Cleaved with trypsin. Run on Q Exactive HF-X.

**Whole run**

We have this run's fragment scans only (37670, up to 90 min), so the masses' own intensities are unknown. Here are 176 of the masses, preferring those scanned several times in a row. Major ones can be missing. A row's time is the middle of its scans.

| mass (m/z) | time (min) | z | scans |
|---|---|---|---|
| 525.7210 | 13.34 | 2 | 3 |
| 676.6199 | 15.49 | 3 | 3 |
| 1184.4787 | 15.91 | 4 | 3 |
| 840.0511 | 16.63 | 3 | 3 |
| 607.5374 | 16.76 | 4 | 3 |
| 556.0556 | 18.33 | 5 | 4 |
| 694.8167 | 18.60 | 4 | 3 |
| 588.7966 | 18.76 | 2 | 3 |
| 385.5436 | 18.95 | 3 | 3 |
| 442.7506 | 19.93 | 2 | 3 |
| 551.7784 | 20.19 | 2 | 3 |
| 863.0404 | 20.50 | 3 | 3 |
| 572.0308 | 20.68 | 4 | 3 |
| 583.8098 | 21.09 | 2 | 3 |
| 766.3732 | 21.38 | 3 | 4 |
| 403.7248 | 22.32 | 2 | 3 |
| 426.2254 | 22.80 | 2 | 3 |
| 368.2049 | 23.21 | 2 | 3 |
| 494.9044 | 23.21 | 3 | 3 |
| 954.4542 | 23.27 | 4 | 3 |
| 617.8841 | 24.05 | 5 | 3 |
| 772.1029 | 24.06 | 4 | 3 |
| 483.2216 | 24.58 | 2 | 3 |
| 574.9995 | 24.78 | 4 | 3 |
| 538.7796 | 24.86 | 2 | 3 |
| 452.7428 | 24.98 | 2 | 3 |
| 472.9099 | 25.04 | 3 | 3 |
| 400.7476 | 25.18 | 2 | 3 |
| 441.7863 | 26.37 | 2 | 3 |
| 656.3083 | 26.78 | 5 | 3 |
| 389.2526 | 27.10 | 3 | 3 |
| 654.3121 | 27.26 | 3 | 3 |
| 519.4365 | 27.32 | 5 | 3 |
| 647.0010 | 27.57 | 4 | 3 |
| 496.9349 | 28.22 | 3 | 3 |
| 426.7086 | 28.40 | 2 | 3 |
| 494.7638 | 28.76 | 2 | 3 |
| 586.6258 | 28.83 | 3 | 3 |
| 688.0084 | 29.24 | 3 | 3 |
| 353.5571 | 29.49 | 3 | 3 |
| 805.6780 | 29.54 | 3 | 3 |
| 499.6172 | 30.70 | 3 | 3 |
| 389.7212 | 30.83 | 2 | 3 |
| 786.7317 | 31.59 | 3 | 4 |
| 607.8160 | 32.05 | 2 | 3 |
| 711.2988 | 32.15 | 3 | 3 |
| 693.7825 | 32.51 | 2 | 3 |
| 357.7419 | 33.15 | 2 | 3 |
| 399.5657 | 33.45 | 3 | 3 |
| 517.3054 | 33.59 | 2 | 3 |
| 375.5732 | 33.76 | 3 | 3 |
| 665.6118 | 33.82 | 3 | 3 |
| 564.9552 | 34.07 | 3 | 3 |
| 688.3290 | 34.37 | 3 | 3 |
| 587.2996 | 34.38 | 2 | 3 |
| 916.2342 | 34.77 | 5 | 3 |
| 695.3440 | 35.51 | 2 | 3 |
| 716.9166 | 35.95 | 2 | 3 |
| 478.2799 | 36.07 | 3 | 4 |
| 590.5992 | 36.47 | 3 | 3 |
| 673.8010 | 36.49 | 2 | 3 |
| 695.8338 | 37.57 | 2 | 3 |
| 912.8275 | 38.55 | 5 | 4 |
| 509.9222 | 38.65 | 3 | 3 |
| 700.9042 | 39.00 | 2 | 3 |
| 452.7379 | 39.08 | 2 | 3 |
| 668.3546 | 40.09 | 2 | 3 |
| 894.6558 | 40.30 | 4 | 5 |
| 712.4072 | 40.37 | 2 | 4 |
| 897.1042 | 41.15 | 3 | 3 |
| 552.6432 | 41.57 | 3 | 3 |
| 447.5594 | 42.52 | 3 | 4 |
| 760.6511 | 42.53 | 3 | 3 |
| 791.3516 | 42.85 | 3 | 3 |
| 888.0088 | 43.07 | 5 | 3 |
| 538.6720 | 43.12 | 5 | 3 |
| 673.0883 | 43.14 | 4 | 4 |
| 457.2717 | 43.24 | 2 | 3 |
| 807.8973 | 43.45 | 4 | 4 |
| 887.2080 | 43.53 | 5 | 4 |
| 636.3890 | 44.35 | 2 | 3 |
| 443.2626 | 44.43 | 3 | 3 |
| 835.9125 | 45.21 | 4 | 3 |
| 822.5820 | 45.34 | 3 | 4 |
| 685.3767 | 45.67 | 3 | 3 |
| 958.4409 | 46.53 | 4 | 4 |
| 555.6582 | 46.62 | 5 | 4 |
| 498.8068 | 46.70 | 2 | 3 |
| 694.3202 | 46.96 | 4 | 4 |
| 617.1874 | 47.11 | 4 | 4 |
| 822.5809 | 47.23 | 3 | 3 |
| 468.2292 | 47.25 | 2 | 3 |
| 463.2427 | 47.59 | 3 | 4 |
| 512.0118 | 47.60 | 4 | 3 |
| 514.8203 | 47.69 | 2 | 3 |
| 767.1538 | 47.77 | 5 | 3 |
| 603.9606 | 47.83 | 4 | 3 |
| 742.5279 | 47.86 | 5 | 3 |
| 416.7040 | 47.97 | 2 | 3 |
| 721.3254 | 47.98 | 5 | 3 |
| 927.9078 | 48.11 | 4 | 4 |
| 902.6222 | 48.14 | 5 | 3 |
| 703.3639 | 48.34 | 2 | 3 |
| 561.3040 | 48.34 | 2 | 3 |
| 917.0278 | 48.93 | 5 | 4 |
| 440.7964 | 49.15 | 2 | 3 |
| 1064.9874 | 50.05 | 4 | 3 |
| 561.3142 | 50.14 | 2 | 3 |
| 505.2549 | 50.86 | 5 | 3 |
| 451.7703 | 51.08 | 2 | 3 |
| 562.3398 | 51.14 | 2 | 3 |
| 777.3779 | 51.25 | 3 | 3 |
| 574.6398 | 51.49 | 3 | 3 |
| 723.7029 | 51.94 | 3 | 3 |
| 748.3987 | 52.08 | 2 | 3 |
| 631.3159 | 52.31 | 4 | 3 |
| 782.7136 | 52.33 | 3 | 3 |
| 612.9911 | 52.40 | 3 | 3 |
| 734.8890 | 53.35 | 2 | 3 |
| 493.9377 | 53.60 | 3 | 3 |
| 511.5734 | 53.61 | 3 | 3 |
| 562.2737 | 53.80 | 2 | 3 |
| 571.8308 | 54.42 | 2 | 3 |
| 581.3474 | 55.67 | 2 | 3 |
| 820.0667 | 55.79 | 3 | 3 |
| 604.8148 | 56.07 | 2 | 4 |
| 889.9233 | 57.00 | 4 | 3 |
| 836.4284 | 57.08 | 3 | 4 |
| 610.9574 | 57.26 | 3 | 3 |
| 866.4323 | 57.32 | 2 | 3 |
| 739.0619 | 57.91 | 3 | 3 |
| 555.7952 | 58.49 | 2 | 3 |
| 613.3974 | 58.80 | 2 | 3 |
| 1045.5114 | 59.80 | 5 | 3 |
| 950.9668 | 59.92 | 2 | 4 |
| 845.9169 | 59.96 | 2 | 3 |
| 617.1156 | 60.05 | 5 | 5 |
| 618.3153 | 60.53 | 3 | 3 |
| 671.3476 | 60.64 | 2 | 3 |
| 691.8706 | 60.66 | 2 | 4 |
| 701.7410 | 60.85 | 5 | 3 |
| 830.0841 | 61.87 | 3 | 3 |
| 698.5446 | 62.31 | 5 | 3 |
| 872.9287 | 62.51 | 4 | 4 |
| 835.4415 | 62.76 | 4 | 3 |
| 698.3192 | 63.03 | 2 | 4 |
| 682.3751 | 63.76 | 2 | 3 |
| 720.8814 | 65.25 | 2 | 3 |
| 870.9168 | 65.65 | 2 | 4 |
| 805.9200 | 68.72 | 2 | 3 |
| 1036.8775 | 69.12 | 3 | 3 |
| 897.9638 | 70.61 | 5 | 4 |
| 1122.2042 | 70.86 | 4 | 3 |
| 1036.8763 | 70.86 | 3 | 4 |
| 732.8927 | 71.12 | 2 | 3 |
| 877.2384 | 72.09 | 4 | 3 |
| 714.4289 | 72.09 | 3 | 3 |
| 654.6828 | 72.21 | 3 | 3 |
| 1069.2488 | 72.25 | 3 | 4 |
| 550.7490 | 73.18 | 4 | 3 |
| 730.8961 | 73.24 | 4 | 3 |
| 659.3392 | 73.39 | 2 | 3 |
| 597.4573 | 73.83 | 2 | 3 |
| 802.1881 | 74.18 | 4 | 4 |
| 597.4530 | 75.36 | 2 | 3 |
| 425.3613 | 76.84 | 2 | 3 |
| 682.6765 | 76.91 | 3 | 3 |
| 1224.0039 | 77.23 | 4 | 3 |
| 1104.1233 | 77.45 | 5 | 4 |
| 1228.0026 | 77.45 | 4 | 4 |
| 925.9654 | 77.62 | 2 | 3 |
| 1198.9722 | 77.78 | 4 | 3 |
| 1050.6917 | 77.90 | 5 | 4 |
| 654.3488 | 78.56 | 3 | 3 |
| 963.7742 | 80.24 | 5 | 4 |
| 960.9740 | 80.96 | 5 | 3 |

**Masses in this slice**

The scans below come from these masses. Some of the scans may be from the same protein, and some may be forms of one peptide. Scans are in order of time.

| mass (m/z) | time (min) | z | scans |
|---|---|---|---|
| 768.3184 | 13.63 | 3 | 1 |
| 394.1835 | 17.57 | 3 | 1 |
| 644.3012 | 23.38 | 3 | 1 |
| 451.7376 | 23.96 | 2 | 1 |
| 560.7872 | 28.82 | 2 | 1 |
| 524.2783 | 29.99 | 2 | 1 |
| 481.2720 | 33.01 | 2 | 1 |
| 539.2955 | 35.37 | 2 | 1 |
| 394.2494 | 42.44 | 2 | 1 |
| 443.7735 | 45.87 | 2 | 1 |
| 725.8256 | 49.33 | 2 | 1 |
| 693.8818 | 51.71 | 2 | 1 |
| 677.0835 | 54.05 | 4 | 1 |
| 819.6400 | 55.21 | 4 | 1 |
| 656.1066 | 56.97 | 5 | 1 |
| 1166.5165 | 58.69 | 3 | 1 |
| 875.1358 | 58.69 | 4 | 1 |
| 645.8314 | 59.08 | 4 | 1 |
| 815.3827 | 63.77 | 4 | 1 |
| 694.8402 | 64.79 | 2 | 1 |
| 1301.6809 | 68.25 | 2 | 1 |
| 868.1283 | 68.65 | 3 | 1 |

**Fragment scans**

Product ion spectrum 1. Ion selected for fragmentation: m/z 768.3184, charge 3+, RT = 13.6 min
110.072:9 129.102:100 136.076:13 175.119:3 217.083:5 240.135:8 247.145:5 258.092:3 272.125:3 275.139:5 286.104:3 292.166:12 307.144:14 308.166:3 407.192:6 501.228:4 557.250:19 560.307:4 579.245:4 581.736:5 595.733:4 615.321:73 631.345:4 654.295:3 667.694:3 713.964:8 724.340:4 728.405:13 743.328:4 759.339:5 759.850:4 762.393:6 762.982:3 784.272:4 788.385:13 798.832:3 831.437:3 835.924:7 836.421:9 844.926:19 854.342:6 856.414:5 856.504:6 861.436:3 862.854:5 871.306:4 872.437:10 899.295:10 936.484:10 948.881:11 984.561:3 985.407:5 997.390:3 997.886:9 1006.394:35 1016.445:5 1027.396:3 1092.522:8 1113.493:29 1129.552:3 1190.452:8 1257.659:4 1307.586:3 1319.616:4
ID: YKDGDQC[+57.0215]EGHPC[+57.0215]LNQGHC[+57.0215]K
Match confidence: near certain
Identified fragments: imm(H) 110.072 | y1-H2O+ 129.102 | imm(Y) 136.076 | b2-NH3+ 275.139 | b2+ 292.166 | y2+ 307.144 | b3+ 407.192 | y4+ 501.228 | y9++ 557.250 | b5+ 579.245 | b10++ 595.733 | y11++ 654.295 | y18+++ 713.964 | y6+ 743.328 | y13++ 798.832 | y14-NH3++ 854.342 | y7+ 856.414 | y14++ 862.854 | y16++ 948.881 | y17-H2O++ 997.390 | y17-NH3++ 997.886 | y17++ 1006.394 | y8+ 1016.445 | y9+ 1113.493 | b10+ 1190.452 | y11+ 1307.586

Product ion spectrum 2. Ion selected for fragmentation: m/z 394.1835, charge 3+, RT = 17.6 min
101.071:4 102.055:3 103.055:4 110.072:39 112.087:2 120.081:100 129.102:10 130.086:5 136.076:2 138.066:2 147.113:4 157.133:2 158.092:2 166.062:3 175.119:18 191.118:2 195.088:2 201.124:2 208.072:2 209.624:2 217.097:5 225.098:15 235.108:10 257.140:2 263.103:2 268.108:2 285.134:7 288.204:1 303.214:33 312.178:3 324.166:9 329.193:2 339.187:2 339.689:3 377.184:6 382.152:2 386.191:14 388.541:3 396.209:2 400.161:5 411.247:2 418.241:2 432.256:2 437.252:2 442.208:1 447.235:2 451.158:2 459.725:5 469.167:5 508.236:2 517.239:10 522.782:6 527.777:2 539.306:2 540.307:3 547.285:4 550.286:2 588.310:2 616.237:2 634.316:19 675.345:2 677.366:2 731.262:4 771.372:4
ID: FDFHSEDKR
Match confidence: near certain
Identified fragments: imm(E) 102.055 | imm(H) 110.072 | imm(R-NH3) 112.087 | imm(F) 120.081 | y1-NH3+ 158.092 | y1+ 175.119 | y3++ 209.624 | a2+ 235.108 | internal FH-CO 257.140 | b2+ 263.103 | internal FH 285.134 | y2+ 303.214 | y6-H2O++ 377.184 | b6++ 382.152 | y6++ 386.191 | internal DFH 400.161 | y3+ 418.241 | y7++ 459.725 | internal HSED 469.167 | y8-H2O++ 508.236 | y8++ 517.239 | y4+ 547.285 | y5+ 634.316 | y6+ 771.372
Likely interfering peptide: SHVLQLTNHQVHR/4 at m/z 392.97, with b2+ 225.098 | y2+ 312.178 | b3+ 324.166 | y3+ 411.247 | b4+ 437.252 | y4+ 539.306

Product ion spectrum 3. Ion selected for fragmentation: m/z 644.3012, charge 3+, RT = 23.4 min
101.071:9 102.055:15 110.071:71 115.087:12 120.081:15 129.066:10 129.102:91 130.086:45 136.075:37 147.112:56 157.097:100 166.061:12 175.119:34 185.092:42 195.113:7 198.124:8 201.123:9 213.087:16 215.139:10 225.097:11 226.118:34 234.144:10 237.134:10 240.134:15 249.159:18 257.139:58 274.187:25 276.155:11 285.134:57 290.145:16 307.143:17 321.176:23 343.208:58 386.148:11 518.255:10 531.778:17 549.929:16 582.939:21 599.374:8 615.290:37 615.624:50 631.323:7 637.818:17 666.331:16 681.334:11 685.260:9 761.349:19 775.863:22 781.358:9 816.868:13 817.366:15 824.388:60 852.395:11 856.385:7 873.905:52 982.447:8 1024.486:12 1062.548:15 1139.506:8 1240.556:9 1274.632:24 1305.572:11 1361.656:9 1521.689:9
ID: SPPQC[+57.0215]SPDGAFRPVQC[+57.0215]K
Match confidence: near certain
Identified fragments: imm(Q) 101.071 | imm(F) 120.081 | y1-H2O+ 129.102 | y1-NH3+ 130.086 | y1+ 147.112 | a2+ 157.097 | b2+ 185.092 | y2+ 307.143 | internal PQC[+57.0215] 386.148 | y9++ 531.778 | y15+++ 582.939 | y16+++ 615.290 | y16+++ isotope 615.624 | y5+ 631.323 | y11++ 637.818 | y12++ 681.334 | internal PQC[+57.0215]SPD 685.260 | y13++ 761.349 | y14-NH3++ 816.868 | y14-NH3++ isotope 817.366 | y15++ 873.905 | y9+ 1062.548 | y11+ 1274.632 | y12+ 1361.656 | y13+ 1521.689

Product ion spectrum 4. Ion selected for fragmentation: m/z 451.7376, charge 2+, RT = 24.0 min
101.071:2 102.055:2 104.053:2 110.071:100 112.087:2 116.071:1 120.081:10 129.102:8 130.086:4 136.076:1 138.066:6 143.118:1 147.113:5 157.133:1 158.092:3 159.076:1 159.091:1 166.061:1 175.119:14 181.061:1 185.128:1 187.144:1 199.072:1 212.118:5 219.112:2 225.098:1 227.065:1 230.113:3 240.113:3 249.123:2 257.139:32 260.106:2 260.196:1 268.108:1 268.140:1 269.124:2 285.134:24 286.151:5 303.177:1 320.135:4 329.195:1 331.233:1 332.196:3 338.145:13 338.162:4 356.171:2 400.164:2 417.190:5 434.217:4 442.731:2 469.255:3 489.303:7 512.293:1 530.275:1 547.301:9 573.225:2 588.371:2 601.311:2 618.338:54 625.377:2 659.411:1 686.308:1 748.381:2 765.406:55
ID: HFALMQR
Match confidence: near certain
Identified fragments: imm(Q) 101.071 | imm(M) 104.053 | imm(H) 110.071 | imm(R-NH3) 112.087 | imm(F) 120.081 | internal AL-CO 157.133 | y1-NH3+ 158.092 | y1+ 175.119 | internal AL 185.128 | internal FA 219.112 | a2+ 257.139 | internal MQ 260.106 | b2+ 285.134 | y2-NH3+ 286.151 | y2+ 303.177 | internal FAL 332.196 | b3-H2O+ 338.162 | b3+ 356.171 | y3-NH3+ 417.190 | y3+ 434.217 | parent-H2O++ 442.731 | b4+ 469.255 | y4-NH3+ 530.275 | y4+ 547.301 | y5-NH3+ 601.311 | y5+ 618.338 | y6-NH3+ 748.381 | y6+ 765.406

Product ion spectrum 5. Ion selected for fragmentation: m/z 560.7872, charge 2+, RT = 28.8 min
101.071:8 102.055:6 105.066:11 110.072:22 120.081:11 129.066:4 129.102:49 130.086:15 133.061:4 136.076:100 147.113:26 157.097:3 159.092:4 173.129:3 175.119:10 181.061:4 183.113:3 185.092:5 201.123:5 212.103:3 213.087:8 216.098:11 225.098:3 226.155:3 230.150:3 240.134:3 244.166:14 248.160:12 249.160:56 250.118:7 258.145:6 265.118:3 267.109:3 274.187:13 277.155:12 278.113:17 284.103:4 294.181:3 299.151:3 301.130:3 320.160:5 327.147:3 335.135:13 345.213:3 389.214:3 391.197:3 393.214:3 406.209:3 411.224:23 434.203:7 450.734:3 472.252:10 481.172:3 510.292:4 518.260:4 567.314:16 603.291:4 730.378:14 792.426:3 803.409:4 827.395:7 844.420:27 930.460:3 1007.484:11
ID: LYNYGVYTK
Match confidence: near certain
Identified fragments: y1-H2O+ 129.102 | y1-NH3+ 130.086 | imm(Y) 136.076 | y1+ 147.113 | internal GV 157.097 | y2-H2O+ 230.150 | y2+ 248.160 | a2+ 249.160 | internal YN-CO 250.118 | internal YT 265.118 | b2+ 277.155 | internal YN 278.113 | internal YGV 320.160 | internal NYG 335.135 | b3+ 391.197 | y3-H2O+ 393.214 | y3+ 411.224 | internal NYGV 434.203 | y4+ 510.292 | y5+ 567.314 | y6+ 730.378 | y7-NH3+ 827.395 | y7+ 844.420 | y8+ 1007.484

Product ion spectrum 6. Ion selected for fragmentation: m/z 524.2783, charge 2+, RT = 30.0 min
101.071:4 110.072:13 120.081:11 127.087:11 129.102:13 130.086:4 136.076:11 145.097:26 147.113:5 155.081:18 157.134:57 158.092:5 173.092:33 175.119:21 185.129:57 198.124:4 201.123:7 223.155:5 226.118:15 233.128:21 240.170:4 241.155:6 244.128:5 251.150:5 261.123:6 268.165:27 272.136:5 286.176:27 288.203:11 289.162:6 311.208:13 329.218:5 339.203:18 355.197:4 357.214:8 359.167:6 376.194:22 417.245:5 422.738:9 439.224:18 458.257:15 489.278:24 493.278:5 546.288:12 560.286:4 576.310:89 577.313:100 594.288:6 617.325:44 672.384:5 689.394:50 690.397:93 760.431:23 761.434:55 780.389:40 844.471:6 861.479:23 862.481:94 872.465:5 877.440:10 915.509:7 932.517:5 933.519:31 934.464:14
ID: LGPYAEELR
Match confidence: near certain
Identified fragments: imm(Y) 136.076 | y1-NH3+ 158.092 | y1+ 175.119 | a3+ 240.170 | b3+ 268.165 | y2+ 288.203 | y3+ 417.245 | y7++ 439.224 | y4+ 546.288 | y5+ 617.325 | y6+ 780.389 | y7+ 877.440 | y8+ 934.464
Likely interfering peptide: LATALSLSNR/2 at m/z 523.30, with b2+ 185.129 | b3+ 286.176 | y2+ 289.162 | b4+ 357.214 | y3+ 376.194 | y4+ 489.278 | y5+ 576.310 | y6+ 689.394 | y7+ 760.431 | y8+ 861.479 | y9+ 932.517

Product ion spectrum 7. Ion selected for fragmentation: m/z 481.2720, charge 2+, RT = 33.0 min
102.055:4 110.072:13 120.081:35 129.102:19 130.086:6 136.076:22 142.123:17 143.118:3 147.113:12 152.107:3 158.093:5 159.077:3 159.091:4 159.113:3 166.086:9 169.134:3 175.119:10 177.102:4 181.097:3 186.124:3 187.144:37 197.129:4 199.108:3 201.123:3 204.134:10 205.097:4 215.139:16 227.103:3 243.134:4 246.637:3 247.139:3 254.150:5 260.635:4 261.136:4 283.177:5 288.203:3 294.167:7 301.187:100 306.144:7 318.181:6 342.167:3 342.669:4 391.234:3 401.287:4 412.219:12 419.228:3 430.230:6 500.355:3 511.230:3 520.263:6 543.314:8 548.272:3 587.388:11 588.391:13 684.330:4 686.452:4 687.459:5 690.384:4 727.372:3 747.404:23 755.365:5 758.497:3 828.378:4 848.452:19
ID: ITGFLEPGK
Match confidence: near certain
Identified fragments: imm(E) 102.055 | imm(F) 120.081 | y1-H2O+ 129.102 | y1-NH3+ 130.086 | y1+ 147.113 | internal TG 159.077 | internal GF-CO 177.102 | y2-H2O+ 186.124 | a2+ 187.144 | b2-H2O+ 197.129 | internal EP-CO 199.108 | y2+ 204.134 | internal GF 205.097 | b2+ 215.139 | internal EP 227.103 | internal LE 243.134 | b3-H2O+ 254.150 | y3-H2O+ 283.177 | y3+ 301.187 | internal TGF 306.144 | internal GFL 318.181 | a4+ 391.234 | y4-H2O+ 412.219 | b4+ 419.228 | y4+ 430.230 | y5+ 543.314 | y6+ 690.384 | y7+ 747.404 | y8+ 848.452
Likely interfering peptide: RHPEYAVSVLLR/3 at m/z 480.61, with y1+ 175.119 | y2+ 288.203 | b2+ 294.167 | y3+ 401.287 | y4+ 500.355 | b4+ 520.263 | y5+ 587.388 | y6+ 686.452

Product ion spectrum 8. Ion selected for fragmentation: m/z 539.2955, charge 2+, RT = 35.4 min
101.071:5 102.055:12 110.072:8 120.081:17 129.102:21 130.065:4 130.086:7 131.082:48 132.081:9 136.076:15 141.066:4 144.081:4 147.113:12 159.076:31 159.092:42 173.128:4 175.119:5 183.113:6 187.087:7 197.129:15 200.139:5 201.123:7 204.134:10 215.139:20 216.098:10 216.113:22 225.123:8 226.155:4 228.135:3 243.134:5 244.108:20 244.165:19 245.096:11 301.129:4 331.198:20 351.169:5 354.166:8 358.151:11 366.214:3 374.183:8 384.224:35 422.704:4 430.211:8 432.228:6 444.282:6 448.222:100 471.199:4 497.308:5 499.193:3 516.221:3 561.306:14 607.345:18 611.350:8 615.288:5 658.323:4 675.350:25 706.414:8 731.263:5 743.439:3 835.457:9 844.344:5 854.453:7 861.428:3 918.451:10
ID: ELEVYISPK
Match confidence: near certain
Identified fragments: a1+ 102.055 | y1-H2O+ 129.102 | y1-NH3+ 130.086 | imm(Y) 136.076 | y1+ 147.113 | a2+ 215.139 | b2-H2O+ 225.123 | y2-H2O+ 226.155 | b2+ 243.134 | y2+ 244.165 | y3+ 331.198 | b3-H2O+ 354.166 | y4+ 444.282 | y5+ 607.345 | y6+ 706.414 | y7+ 835.457

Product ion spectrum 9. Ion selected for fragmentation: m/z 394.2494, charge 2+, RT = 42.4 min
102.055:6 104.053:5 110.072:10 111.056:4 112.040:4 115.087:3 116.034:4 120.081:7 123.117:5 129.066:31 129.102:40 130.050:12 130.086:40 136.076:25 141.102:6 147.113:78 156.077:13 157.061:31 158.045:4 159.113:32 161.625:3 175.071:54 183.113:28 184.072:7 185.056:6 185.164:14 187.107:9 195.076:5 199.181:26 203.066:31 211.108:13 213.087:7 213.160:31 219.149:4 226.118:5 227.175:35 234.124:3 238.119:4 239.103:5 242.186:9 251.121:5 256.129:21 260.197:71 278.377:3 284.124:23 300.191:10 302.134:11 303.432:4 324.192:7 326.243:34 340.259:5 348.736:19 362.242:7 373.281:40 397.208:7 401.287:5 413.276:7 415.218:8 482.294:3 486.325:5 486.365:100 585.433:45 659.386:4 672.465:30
ID: N[+0.9840]SVLLIK
Match confidence: near certain
Identified fragments: y1-H2O+ 129.102 | y1-NH3+ 130.086 | y1+ 147.113 | internal SV-CO 159.113 | a2+ 175.071 | b2-H2O+ 185.056 | internal VL-CO 185.164 | internal SV 187.107 | internal LL-CO 199.181 | b2+ 203.066 | internal VL 213.160 | internal LL 227.175 | y2-H2O+ 242.186 | y2+ 260.197 | b3-H2O+ 284.124 | internal SVL 300.191 | b3+ 302.134 | internal VLL 326.243 | internal LLI 340.259 | y3+ 373.281 | b4-H2O+ 397.208 | internal SVLL 413.276 | b4+ 415.218 | y4+ 486.365 | y5+ 585.433 | y6+ 672.465

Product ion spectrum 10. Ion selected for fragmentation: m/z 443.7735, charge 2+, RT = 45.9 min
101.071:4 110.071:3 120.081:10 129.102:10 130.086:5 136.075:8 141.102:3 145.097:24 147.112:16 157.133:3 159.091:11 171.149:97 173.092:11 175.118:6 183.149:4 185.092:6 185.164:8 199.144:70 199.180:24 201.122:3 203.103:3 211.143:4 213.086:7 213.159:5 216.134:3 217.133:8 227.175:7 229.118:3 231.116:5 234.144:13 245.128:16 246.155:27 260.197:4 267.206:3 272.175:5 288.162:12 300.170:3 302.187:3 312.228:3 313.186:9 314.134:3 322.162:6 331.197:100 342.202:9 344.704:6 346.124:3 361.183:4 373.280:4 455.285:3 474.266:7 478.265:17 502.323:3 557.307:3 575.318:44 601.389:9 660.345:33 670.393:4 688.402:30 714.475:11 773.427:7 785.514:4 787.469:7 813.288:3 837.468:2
ID: VVLPFPSK
Match confidence: near certain
Identified fragments: imm(F) 120.081 | y1-H2O+ 129.102 | y1-NH3+ 130.086 | y1+ 147.112 | a2+ 171.149 | internal LP-CO 183.149 | internal PS 185.092 | internal VL-CO 185.164 | b2+ 199.144 | internal LP 211.143 | internal VL 213.159 | y2-H2O+ 216.134 | internal PF-CO 217.133 | y2+ 234.144 | internal PF 245.128 | y5++ 288.162 | b3+ 312.228 | y3-H2O+ 313.186 | y3+ 331.197 | y6++ 344.704 | y4+ 478.265 | y5-H2O+ 557.307 | y5+ 575.318 | y6-H2O+ 670.393 | y6+ 688.402 | y7+ 787.469

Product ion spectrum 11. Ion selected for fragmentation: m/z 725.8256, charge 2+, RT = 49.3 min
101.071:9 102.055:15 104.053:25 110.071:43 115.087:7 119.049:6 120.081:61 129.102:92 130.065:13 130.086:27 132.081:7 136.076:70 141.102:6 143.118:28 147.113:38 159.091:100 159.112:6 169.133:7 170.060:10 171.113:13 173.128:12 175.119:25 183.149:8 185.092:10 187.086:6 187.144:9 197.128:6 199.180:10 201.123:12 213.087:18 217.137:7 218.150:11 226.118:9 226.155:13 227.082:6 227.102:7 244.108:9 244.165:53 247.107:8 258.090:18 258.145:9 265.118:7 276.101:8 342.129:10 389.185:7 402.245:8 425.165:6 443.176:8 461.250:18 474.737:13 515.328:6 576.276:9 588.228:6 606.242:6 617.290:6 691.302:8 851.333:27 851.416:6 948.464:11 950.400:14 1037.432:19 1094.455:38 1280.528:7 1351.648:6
ID: GIWGSVC[+57.0215]DDGWAK
Match confidence: near certain
Identified fragments: y1-H2O+ 129.102 | y1-NH3+ 130.086 | a2+ 143.118 | y1+ 147.113 | imm(W) 159.091 | b2+ 171.113 | y2-NH3+ 201.123 | y2+ 218.150 | y4+ 461.250 | y5+ 576.276 | y6+ 691.302 | y7+ 851.333 | y8+ 950.400 | y9+ 1037.432 | y10+ 1094.455 | y11+ 1280.528

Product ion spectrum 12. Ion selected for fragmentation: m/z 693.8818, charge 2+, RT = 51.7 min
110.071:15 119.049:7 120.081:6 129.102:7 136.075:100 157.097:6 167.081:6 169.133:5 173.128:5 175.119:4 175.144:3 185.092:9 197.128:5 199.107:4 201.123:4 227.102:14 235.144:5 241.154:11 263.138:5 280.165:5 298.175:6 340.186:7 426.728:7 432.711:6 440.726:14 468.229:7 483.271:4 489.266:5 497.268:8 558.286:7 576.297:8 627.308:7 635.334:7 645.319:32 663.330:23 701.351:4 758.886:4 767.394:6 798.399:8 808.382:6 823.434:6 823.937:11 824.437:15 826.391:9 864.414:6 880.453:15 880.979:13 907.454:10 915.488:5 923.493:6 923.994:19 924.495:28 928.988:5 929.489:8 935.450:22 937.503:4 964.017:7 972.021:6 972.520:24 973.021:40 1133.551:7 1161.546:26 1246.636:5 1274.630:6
ID: unassigned

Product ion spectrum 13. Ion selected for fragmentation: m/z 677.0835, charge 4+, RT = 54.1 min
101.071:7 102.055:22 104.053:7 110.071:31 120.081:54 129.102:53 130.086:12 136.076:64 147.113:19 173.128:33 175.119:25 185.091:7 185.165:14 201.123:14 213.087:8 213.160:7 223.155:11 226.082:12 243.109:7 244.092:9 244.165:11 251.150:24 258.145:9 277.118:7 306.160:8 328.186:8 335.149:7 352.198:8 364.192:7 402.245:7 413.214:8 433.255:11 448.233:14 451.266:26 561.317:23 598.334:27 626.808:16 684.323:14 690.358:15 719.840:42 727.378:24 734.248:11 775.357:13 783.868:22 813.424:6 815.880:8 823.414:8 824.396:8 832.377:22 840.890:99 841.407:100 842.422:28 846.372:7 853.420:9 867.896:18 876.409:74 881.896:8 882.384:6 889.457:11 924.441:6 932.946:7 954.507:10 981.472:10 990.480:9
ID: HLTVFENLANQADRDQYELLC[+57.0215]R
Match confidence: near certain
Identified fragments: imm(Q) 101.071 | imm(E) 102.055 | imm(H) 110.071 | imm(F) 120.081 | imm(Y) 136.076 | internal TV-CO 173.128 | y1+ 175.119 | internal TV 201.123 | a2+ 223.155 | internal EN-H2O 226.082 | internal NQ 243.109 | internal EN 244.092 | b2+ 251.150 | internal FE 277.118 | y2+ 335.149 | b3+ 352.198 | b6++ 364.192 | internal NLAN 413.214 | b4-H2O+ 433.255 | y3+ 448.233 | b4+ 451.266 | y4+ 561.317 | b5+ 598.334 | y9++ 626.808 | y10++ 684.323 | y5+ 690.358 | y11++ 719.840 | b6+ 727.378 | y12-NH3++ 775.357 | y12++ 783.868 | b7-H2O+ 823.414 | b7-NH3+ 824.396 | y13-NH3++ 832.377 | y13++ 840.890 | y6+ 853.420 | y14-NH3++ 867.896 | y14++ 876.409 | y15-NH3++ 924.441 | y15++ 932.946 | b8+ 954.507 | y7+ 981.472

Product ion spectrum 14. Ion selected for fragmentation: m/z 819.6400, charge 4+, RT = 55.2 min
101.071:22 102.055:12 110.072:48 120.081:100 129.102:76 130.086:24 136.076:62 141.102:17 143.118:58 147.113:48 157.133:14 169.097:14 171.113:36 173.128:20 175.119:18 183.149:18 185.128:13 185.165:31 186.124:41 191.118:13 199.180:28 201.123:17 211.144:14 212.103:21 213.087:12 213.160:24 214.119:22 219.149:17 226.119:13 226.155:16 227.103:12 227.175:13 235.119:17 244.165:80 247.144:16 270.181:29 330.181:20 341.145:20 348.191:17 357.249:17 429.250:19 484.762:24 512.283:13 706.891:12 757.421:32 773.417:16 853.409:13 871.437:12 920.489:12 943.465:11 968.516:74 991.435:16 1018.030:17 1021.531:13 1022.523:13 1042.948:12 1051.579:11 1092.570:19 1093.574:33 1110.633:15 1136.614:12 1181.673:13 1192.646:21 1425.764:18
ID: C[+57.0215]SPHLVLSALLSDNHSATYAFSENHYWR
Match confidence: toss-up
Identified fragments: imm(E) 102.055 | imm(H) 110.072 | imm(F) 120.081 | imm(Y) 136.076 | y1+ 175.119 | b18-H2O++ 943.465 | y7+ 991.435 | y17++ 1042.948

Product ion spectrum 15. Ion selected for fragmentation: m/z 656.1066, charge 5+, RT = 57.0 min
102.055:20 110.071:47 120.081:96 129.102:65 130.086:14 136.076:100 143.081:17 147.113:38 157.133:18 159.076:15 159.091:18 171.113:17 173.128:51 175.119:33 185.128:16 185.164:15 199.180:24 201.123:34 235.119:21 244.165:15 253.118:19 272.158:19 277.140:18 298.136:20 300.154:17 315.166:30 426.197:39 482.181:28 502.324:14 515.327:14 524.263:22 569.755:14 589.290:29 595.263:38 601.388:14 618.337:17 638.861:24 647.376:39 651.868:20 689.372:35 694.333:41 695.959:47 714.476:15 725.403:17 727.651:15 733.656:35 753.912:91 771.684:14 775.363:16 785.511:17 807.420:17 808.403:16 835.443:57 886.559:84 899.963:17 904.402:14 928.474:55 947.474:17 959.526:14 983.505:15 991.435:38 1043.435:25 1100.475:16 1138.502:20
ID: C[+57.0215]SPHLVLSALLSDN[+0.9840]HSATYAFSENHYWR
Match confidence: likely
Identified fragments: imm(E) 102.055 | imm(H) 110.071 | imm(F) 120.081 | imm(Y) 136.076 | imm(W) 159.091 | y1+ 175.119 | internal LSA 272.158 | b5++ 298.136 | b4+ 482.181 | y3+ 524.263 | y8++ 569.755 | b5+ 595.263 | b6+ 694.333 | y17+++ 695.959 | y18+++ 733.656 | y5+ 775.363 | b7+ 807.420 | y6+ 904.402 | b9-H2O+ 947.474 | y7+ 991.435 | y17++ 1043.435 | y8+ 1138.502

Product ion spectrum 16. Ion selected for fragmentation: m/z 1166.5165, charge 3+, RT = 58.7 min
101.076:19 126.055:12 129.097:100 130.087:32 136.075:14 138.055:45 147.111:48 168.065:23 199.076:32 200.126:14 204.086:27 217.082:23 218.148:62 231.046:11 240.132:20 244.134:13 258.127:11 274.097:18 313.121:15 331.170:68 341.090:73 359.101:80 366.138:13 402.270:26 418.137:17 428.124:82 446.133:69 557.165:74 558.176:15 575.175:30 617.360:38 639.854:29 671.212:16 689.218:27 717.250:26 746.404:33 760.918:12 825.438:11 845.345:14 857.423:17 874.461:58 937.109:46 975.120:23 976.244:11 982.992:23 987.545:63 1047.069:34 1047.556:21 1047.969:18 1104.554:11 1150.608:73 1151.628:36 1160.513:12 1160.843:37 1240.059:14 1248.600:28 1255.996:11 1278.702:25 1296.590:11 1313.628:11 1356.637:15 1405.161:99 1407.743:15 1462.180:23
ID: C[+39.9949]SQSENPSEC[+57.0215]QDKGEEELEKYIQESQALAK
Match confidence: likely
Identified fragments: y1-NH3+ 130.087 | imm(Y) 136.075 | y1+ 147.111 | internal SE 217.082 | y2+ 218.148 | b2+ 231.046 | b3-H2O+ 341.090 | b3+ 359.101 | y4+ 402.270 | a4+ 418.137 | b4-H2O+ 428.124 | b4+ 446.133 | b5-H2O+ 557.165 | b5+ 575.175 | y6+ 617.360 | y11++ 639.854 | b6-H2O+ 671.212 | b6+ 689.218 | internal PSEC[+57.0215]QD 717.250 | y7+ 746.404 | y13++ 760.918 | y14++ 825.438 | y8+ 874.461 | y17++ 982.992 | y9+ 987.545 | y19++ 1104.554 | y10+ 1150.608 | parent-H2O+++ 1160.513 | parent-NH3+++ 1160.843 | y21++ 1248.600 | b21++ 1255.996 | y11+ 1278.702 | y23++ 1356.637 | y24++ 1405.161 | y12+ 1407.743 | y25++ 1462.180

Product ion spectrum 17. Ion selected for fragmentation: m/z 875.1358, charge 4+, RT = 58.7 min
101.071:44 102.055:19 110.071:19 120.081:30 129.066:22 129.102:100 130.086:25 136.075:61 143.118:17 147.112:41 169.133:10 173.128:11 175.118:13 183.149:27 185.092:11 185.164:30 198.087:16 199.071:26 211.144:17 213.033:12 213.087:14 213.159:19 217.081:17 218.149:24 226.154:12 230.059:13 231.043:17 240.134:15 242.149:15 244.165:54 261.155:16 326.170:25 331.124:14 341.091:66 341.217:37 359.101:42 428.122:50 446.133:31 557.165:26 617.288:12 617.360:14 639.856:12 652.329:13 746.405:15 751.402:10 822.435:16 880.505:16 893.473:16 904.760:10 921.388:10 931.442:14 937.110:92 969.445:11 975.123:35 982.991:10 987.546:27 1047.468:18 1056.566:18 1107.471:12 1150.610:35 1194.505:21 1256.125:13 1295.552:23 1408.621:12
ID: C[+39.9949]SQSENPSEC[+57.0215]QDKGEEELEKYIQESQALAK
Match confidence: toss-up
Identified fragments: imm(Q) 101.071 | imm(E) 102.055 | y1-H2O+ 129.102 | y1-NH3+ 130.086 | imm(Y) 136.075 | y1+ 147.112 | internal PS 185.092 | internal SE-H2O 199.071 | b2-H2O+ 213.033 | internal SE 217.081 | y2+ 218.149 | b2+ 231.043 | internal IQ 242.149 | internal SEN 331.124 | b3-H2O+ 341.091 | b3+ 359.101 | b4-H2O+ 428.122 | b4+ 446.133 | b5-H2O+ 557.165 | y6+ 617.360 | y11++ 639.856 | y7+ 746.405 | y23+++ 904.760 | y24+++ 937.110 | y25+++ 975.123 | y17++ 982.991 | y9+ 987.546 | y10+ 1150.610

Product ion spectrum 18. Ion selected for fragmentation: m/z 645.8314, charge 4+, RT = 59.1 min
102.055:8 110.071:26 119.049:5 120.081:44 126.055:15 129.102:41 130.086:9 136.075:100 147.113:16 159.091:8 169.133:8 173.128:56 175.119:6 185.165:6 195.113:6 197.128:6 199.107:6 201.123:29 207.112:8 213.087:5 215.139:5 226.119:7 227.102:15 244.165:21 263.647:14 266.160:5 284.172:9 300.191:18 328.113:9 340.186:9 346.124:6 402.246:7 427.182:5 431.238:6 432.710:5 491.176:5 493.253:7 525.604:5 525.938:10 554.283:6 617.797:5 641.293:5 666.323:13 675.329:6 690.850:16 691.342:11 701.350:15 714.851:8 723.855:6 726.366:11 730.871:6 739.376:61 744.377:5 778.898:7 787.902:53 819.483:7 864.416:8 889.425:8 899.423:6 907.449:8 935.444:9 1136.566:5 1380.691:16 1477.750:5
ID: SLVVDETYVPPPFSDDKFIFHK
Match confidence: near certain
Identified fragments: imm(E) 102.055 | imm(H) 110.071 | imm(F) 120.081 | y1-H2O+ 129.102 | y1-NH3+ 130.086 | imm(Y) 136.075 | y1+ 147.113 | internal VP-CO 169.133 | a2+ 173.128 | internal PP 195.113 | internal VP 197.128 | b2+ 201.123 | y2-H2O+ 266.160 | y2+ 284.172 | b3+ 300.191 | internal DET-H2O 328.113 | internal DET 346.124 | y3+ 431.238 | y12+++ 493.253 | y13+++ 525.604 | y13+++ isotope 525.938 | internal PPPFSD 641.293 | y11++ 690.850 | b7-H2O+ 726.366 | y12++ 739.376 | b7+ 744.377 | y13-H2O++ 778.898 | y13++ 787.902 | y6+ 819.483 | b8-H2O+ 889.425 | y9+ 1136.566 | y11+ 1380.691 | y12+ 1477.750

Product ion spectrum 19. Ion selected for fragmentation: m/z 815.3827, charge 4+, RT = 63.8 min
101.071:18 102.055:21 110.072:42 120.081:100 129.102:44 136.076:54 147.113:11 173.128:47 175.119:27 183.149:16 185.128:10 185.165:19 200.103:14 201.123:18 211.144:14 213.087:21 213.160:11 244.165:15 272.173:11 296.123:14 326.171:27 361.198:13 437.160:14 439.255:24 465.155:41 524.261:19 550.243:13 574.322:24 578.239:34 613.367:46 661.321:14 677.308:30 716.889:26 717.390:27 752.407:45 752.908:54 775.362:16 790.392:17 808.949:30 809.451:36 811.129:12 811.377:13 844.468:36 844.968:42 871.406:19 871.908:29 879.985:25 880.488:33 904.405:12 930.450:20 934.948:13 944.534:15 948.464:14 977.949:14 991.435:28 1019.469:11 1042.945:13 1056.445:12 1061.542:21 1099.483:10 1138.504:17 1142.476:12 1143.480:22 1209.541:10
ID: C[+39.9949]SPHLVLSALLSDNHSATYAFSENHYWR
Match confidence: likely
Identified fragments: imm(E) 102.055 | imm(H) 110.072 | imm(F) 120.081 | imm(Y) 136.076 | y1+ 175.119 | y2+ 361.198 | a4+ 437.160 | b4+ 465.155 | y3+ 524.261 | a5+ 550.243 | b5+ 578.239 | y4+ 661.321 | b6+ 677.308 | y5+ 775.362 | b7+ 790.392 | parent-NH3++++ 811.129 | parent-NH3++++ isotope 811.377 | y6+ 904.405 | b9-H2O+ 930.450 | b18-H2O++ 934.948 | b9+ 948.464 | y7+ 991.435 | y17++ 1042.945 | b10+ 1061.542 | y18++ 1099.483 | y8+ 1138.504 | y9+ 1209.541

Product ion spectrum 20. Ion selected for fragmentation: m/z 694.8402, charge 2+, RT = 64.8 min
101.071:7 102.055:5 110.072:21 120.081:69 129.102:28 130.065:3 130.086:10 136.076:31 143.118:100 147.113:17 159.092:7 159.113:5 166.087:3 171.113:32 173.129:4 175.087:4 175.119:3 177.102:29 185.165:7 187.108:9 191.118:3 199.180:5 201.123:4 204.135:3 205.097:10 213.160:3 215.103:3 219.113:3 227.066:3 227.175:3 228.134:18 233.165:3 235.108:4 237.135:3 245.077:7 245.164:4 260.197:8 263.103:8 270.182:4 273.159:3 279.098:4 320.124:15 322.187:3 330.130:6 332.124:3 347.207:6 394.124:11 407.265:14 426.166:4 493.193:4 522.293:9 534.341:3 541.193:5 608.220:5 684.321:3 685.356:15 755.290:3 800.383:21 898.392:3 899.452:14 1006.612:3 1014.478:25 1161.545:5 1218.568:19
ID: GIGFDVDYDFLK
Match confidence: near certain
Identified fragments: imm(F) 120.081 | y1-H2O+ 129.102 | y1-NH3+ 130.086 | imm(Y) 136.076 | a2+ 143.118 | y1+ 147.113 | b2+ 171.113 | internal GF-CO 177.102 | internal DV-CO 187.108 | internal GF 205.097 | internal DV 215.103 | b3+ 228.134 | internal FD-CO 235.108 | y2+ 260.197 | internal FD 263.103 | internal DY 279.098 | internal GFD 320.124 | internal DVD 330.130 | internal DYD 394.124 | y3+ 407.265 | internal YDF 426.166 | internal DVDY 493.193 | y4+ 522.293 | internal DYDF 541.193 | y5+ 685.356 | y6+ 800.383 | y7+ 899.452 | y8+ 1014.478 | y9+ 1161.545 | y10+ 1218.568

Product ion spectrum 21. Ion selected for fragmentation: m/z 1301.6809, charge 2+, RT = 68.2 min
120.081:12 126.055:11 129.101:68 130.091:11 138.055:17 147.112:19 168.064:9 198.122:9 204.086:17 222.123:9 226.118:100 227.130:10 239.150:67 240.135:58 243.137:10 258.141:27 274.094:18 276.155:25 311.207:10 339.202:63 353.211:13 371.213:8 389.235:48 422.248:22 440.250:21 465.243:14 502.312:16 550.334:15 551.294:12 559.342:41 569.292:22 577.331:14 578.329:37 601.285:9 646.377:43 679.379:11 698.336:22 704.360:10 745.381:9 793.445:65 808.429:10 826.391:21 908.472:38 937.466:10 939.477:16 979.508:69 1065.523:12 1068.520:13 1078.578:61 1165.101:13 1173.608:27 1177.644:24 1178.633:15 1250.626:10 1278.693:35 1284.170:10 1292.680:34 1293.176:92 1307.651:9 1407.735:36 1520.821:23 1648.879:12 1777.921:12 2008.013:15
ID: QKPQITEEQLETVVADFSGLLEK
Match confidence: near certain
Identified fragments: imm(F) 120.081 | y1-H2O+ 129.101 | y1+ 147.112 | internal PQ-CO 198.122 | internal PQ 226.118 | b2-H2O+ 239.150 | b2-NH3+ 240.135 | y2+ 276.155 | internal PQI 339.202 | y3+ 389.235 | internal PQIT 440.250 | b4-NH3+ 465.243 | y5+ 559.342 | internal PQITE 569.292 | b5-NH3+ 578.329 | y6+ 646.377 | b6-NH3+ 679.379 | internal PQITEE 698.336 | y7+ 793.445 | y8+ 908.472 | b8-NH3+ 937.466 | y9+ 979.508 | b9-NH3+ 1065.523 | y10+ 1078.578 | y21-NH3++ 1165.101 | y21++ 1173.608 | y11+ 1177.644 | y12+ 1278.693 | parent-H2O++ 1292.680 | parent-NH3++ 1293.176 | b11-NH3+ 1307.651 | y13+ 1407.735 | y14+ 1520.821 | y15+ 1648.879 | y16+ 1777.921 | y18+ 2008.013

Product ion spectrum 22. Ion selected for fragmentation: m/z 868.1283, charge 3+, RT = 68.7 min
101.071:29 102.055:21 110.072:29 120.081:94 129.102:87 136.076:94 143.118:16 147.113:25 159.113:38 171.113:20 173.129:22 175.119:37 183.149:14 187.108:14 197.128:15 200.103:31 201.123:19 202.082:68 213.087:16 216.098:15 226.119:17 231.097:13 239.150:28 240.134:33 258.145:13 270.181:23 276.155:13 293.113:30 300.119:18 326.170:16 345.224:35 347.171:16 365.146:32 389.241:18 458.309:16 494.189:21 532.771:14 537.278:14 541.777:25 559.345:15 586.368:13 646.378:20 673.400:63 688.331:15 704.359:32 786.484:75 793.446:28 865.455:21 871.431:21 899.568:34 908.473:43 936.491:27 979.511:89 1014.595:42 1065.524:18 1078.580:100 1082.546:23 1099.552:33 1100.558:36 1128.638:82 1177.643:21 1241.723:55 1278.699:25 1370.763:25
Same neutral mass as scan 21, at another charge and at about the same time. Shared peaks include scan 21's y5+, y6+, y7+, y8+, y9+, y10+, y11+ and y12+.
ID: QKPQITEEQLETVVADFSGLLEK
Match confidence: near certain
Identified fragments: a1+ 101.071 | imm(E) 102.055 | b2-H2O++ 120.081 | y1-H2O+ 129.102 | y1+ 147.113 | b2-H2O+ 239.150 | b2-NH3+ 240.134 | y2-H2O+ 258.145 | internal VVA 270.181 | y2+ 276.155 | y3+ 389.241 | b9-H2O++ 532.771 | b9++ 541.777 | y5+ 559.345 | y6+ 646.378 | y7+ 793.446 | y8+ 908.473 | y9+ 979.511 | b9-NH3+ 1065.524 | y10+ 1078.580 | b9+ 1082.546 | y11+ 1177.643 | y12+ 1278.699
Likely interfering peptide: SNYELNDILSQLGIR/2 at m/z 867.96, with y1+ 175.119 | b2+ 202.082 | y3+ 345.224 | b3+ 365.146 | y4+ 458.309 | b4+ 494.189 | y5+ 586.368 | y6+ 673.400 | y7+ 786.484 | y8+ 899.568 | y9+ 1014.595 | y10+ 1128.638 | y11+ 1241.723 | y12+ 1370.763

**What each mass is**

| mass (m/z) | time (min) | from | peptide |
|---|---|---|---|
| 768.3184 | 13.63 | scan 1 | YKDGDQC[+57.0215]EGHPC[+57.0215]LNQGHC[+57.0215]K |
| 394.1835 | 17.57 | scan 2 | FDFHSEDKR |
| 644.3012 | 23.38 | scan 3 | SPPQC[+57.0215]SPDGAFRPVQC[+57.0215]K |
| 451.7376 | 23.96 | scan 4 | HFALMQR |
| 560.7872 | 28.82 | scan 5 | LYNYGVYTK |
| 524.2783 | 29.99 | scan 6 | LGPYAEELR |
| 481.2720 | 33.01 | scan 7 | ITGFLEPGK |
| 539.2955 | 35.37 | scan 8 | ELEVYISPK |
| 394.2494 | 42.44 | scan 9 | N[+0.9840]SVLLIK |
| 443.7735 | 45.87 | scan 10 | VVLPFPSK |
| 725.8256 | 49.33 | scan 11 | GIWGSVC[+57.0215]DDGWAK |
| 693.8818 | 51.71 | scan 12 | not assigned |
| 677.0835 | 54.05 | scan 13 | HLTVFENLANQADRDQYELLC[+57.0215]R |
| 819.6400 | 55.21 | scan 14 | C[+57.0215]SPHLVLSALLSDNHSATYAFSENHYWR (uncertain) |
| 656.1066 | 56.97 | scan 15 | C[+57.0215]SPHLVLSALLSDN[+0.9840]HSATYAFSENHYWR (uncertain) |
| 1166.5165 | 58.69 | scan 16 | C[+39.9949]SQSENPSEC[+57.0215]QDKGEEELEKYIQESQALAK (uncertain) |
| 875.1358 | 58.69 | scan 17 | C[+39.9949]SQSENPSEC[+57.0215]QDKGEEELEKYIQESQALAK (only a guess) |
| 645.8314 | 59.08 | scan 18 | SLVVDETYVPPPFSDDKFIFHK |
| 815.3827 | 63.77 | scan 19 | C[+39.9949]SPHLVLSALLSDNHSATYAFSENHYWR (uncertain) |
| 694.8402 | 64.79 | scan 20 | GIGFDVDYDFLK |
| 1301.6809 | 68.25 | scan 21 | QKPQITEEQLETVVADFSGLLEK |
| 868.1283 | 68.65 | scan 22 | QKPQITEEQLETVVADFSGLLEK |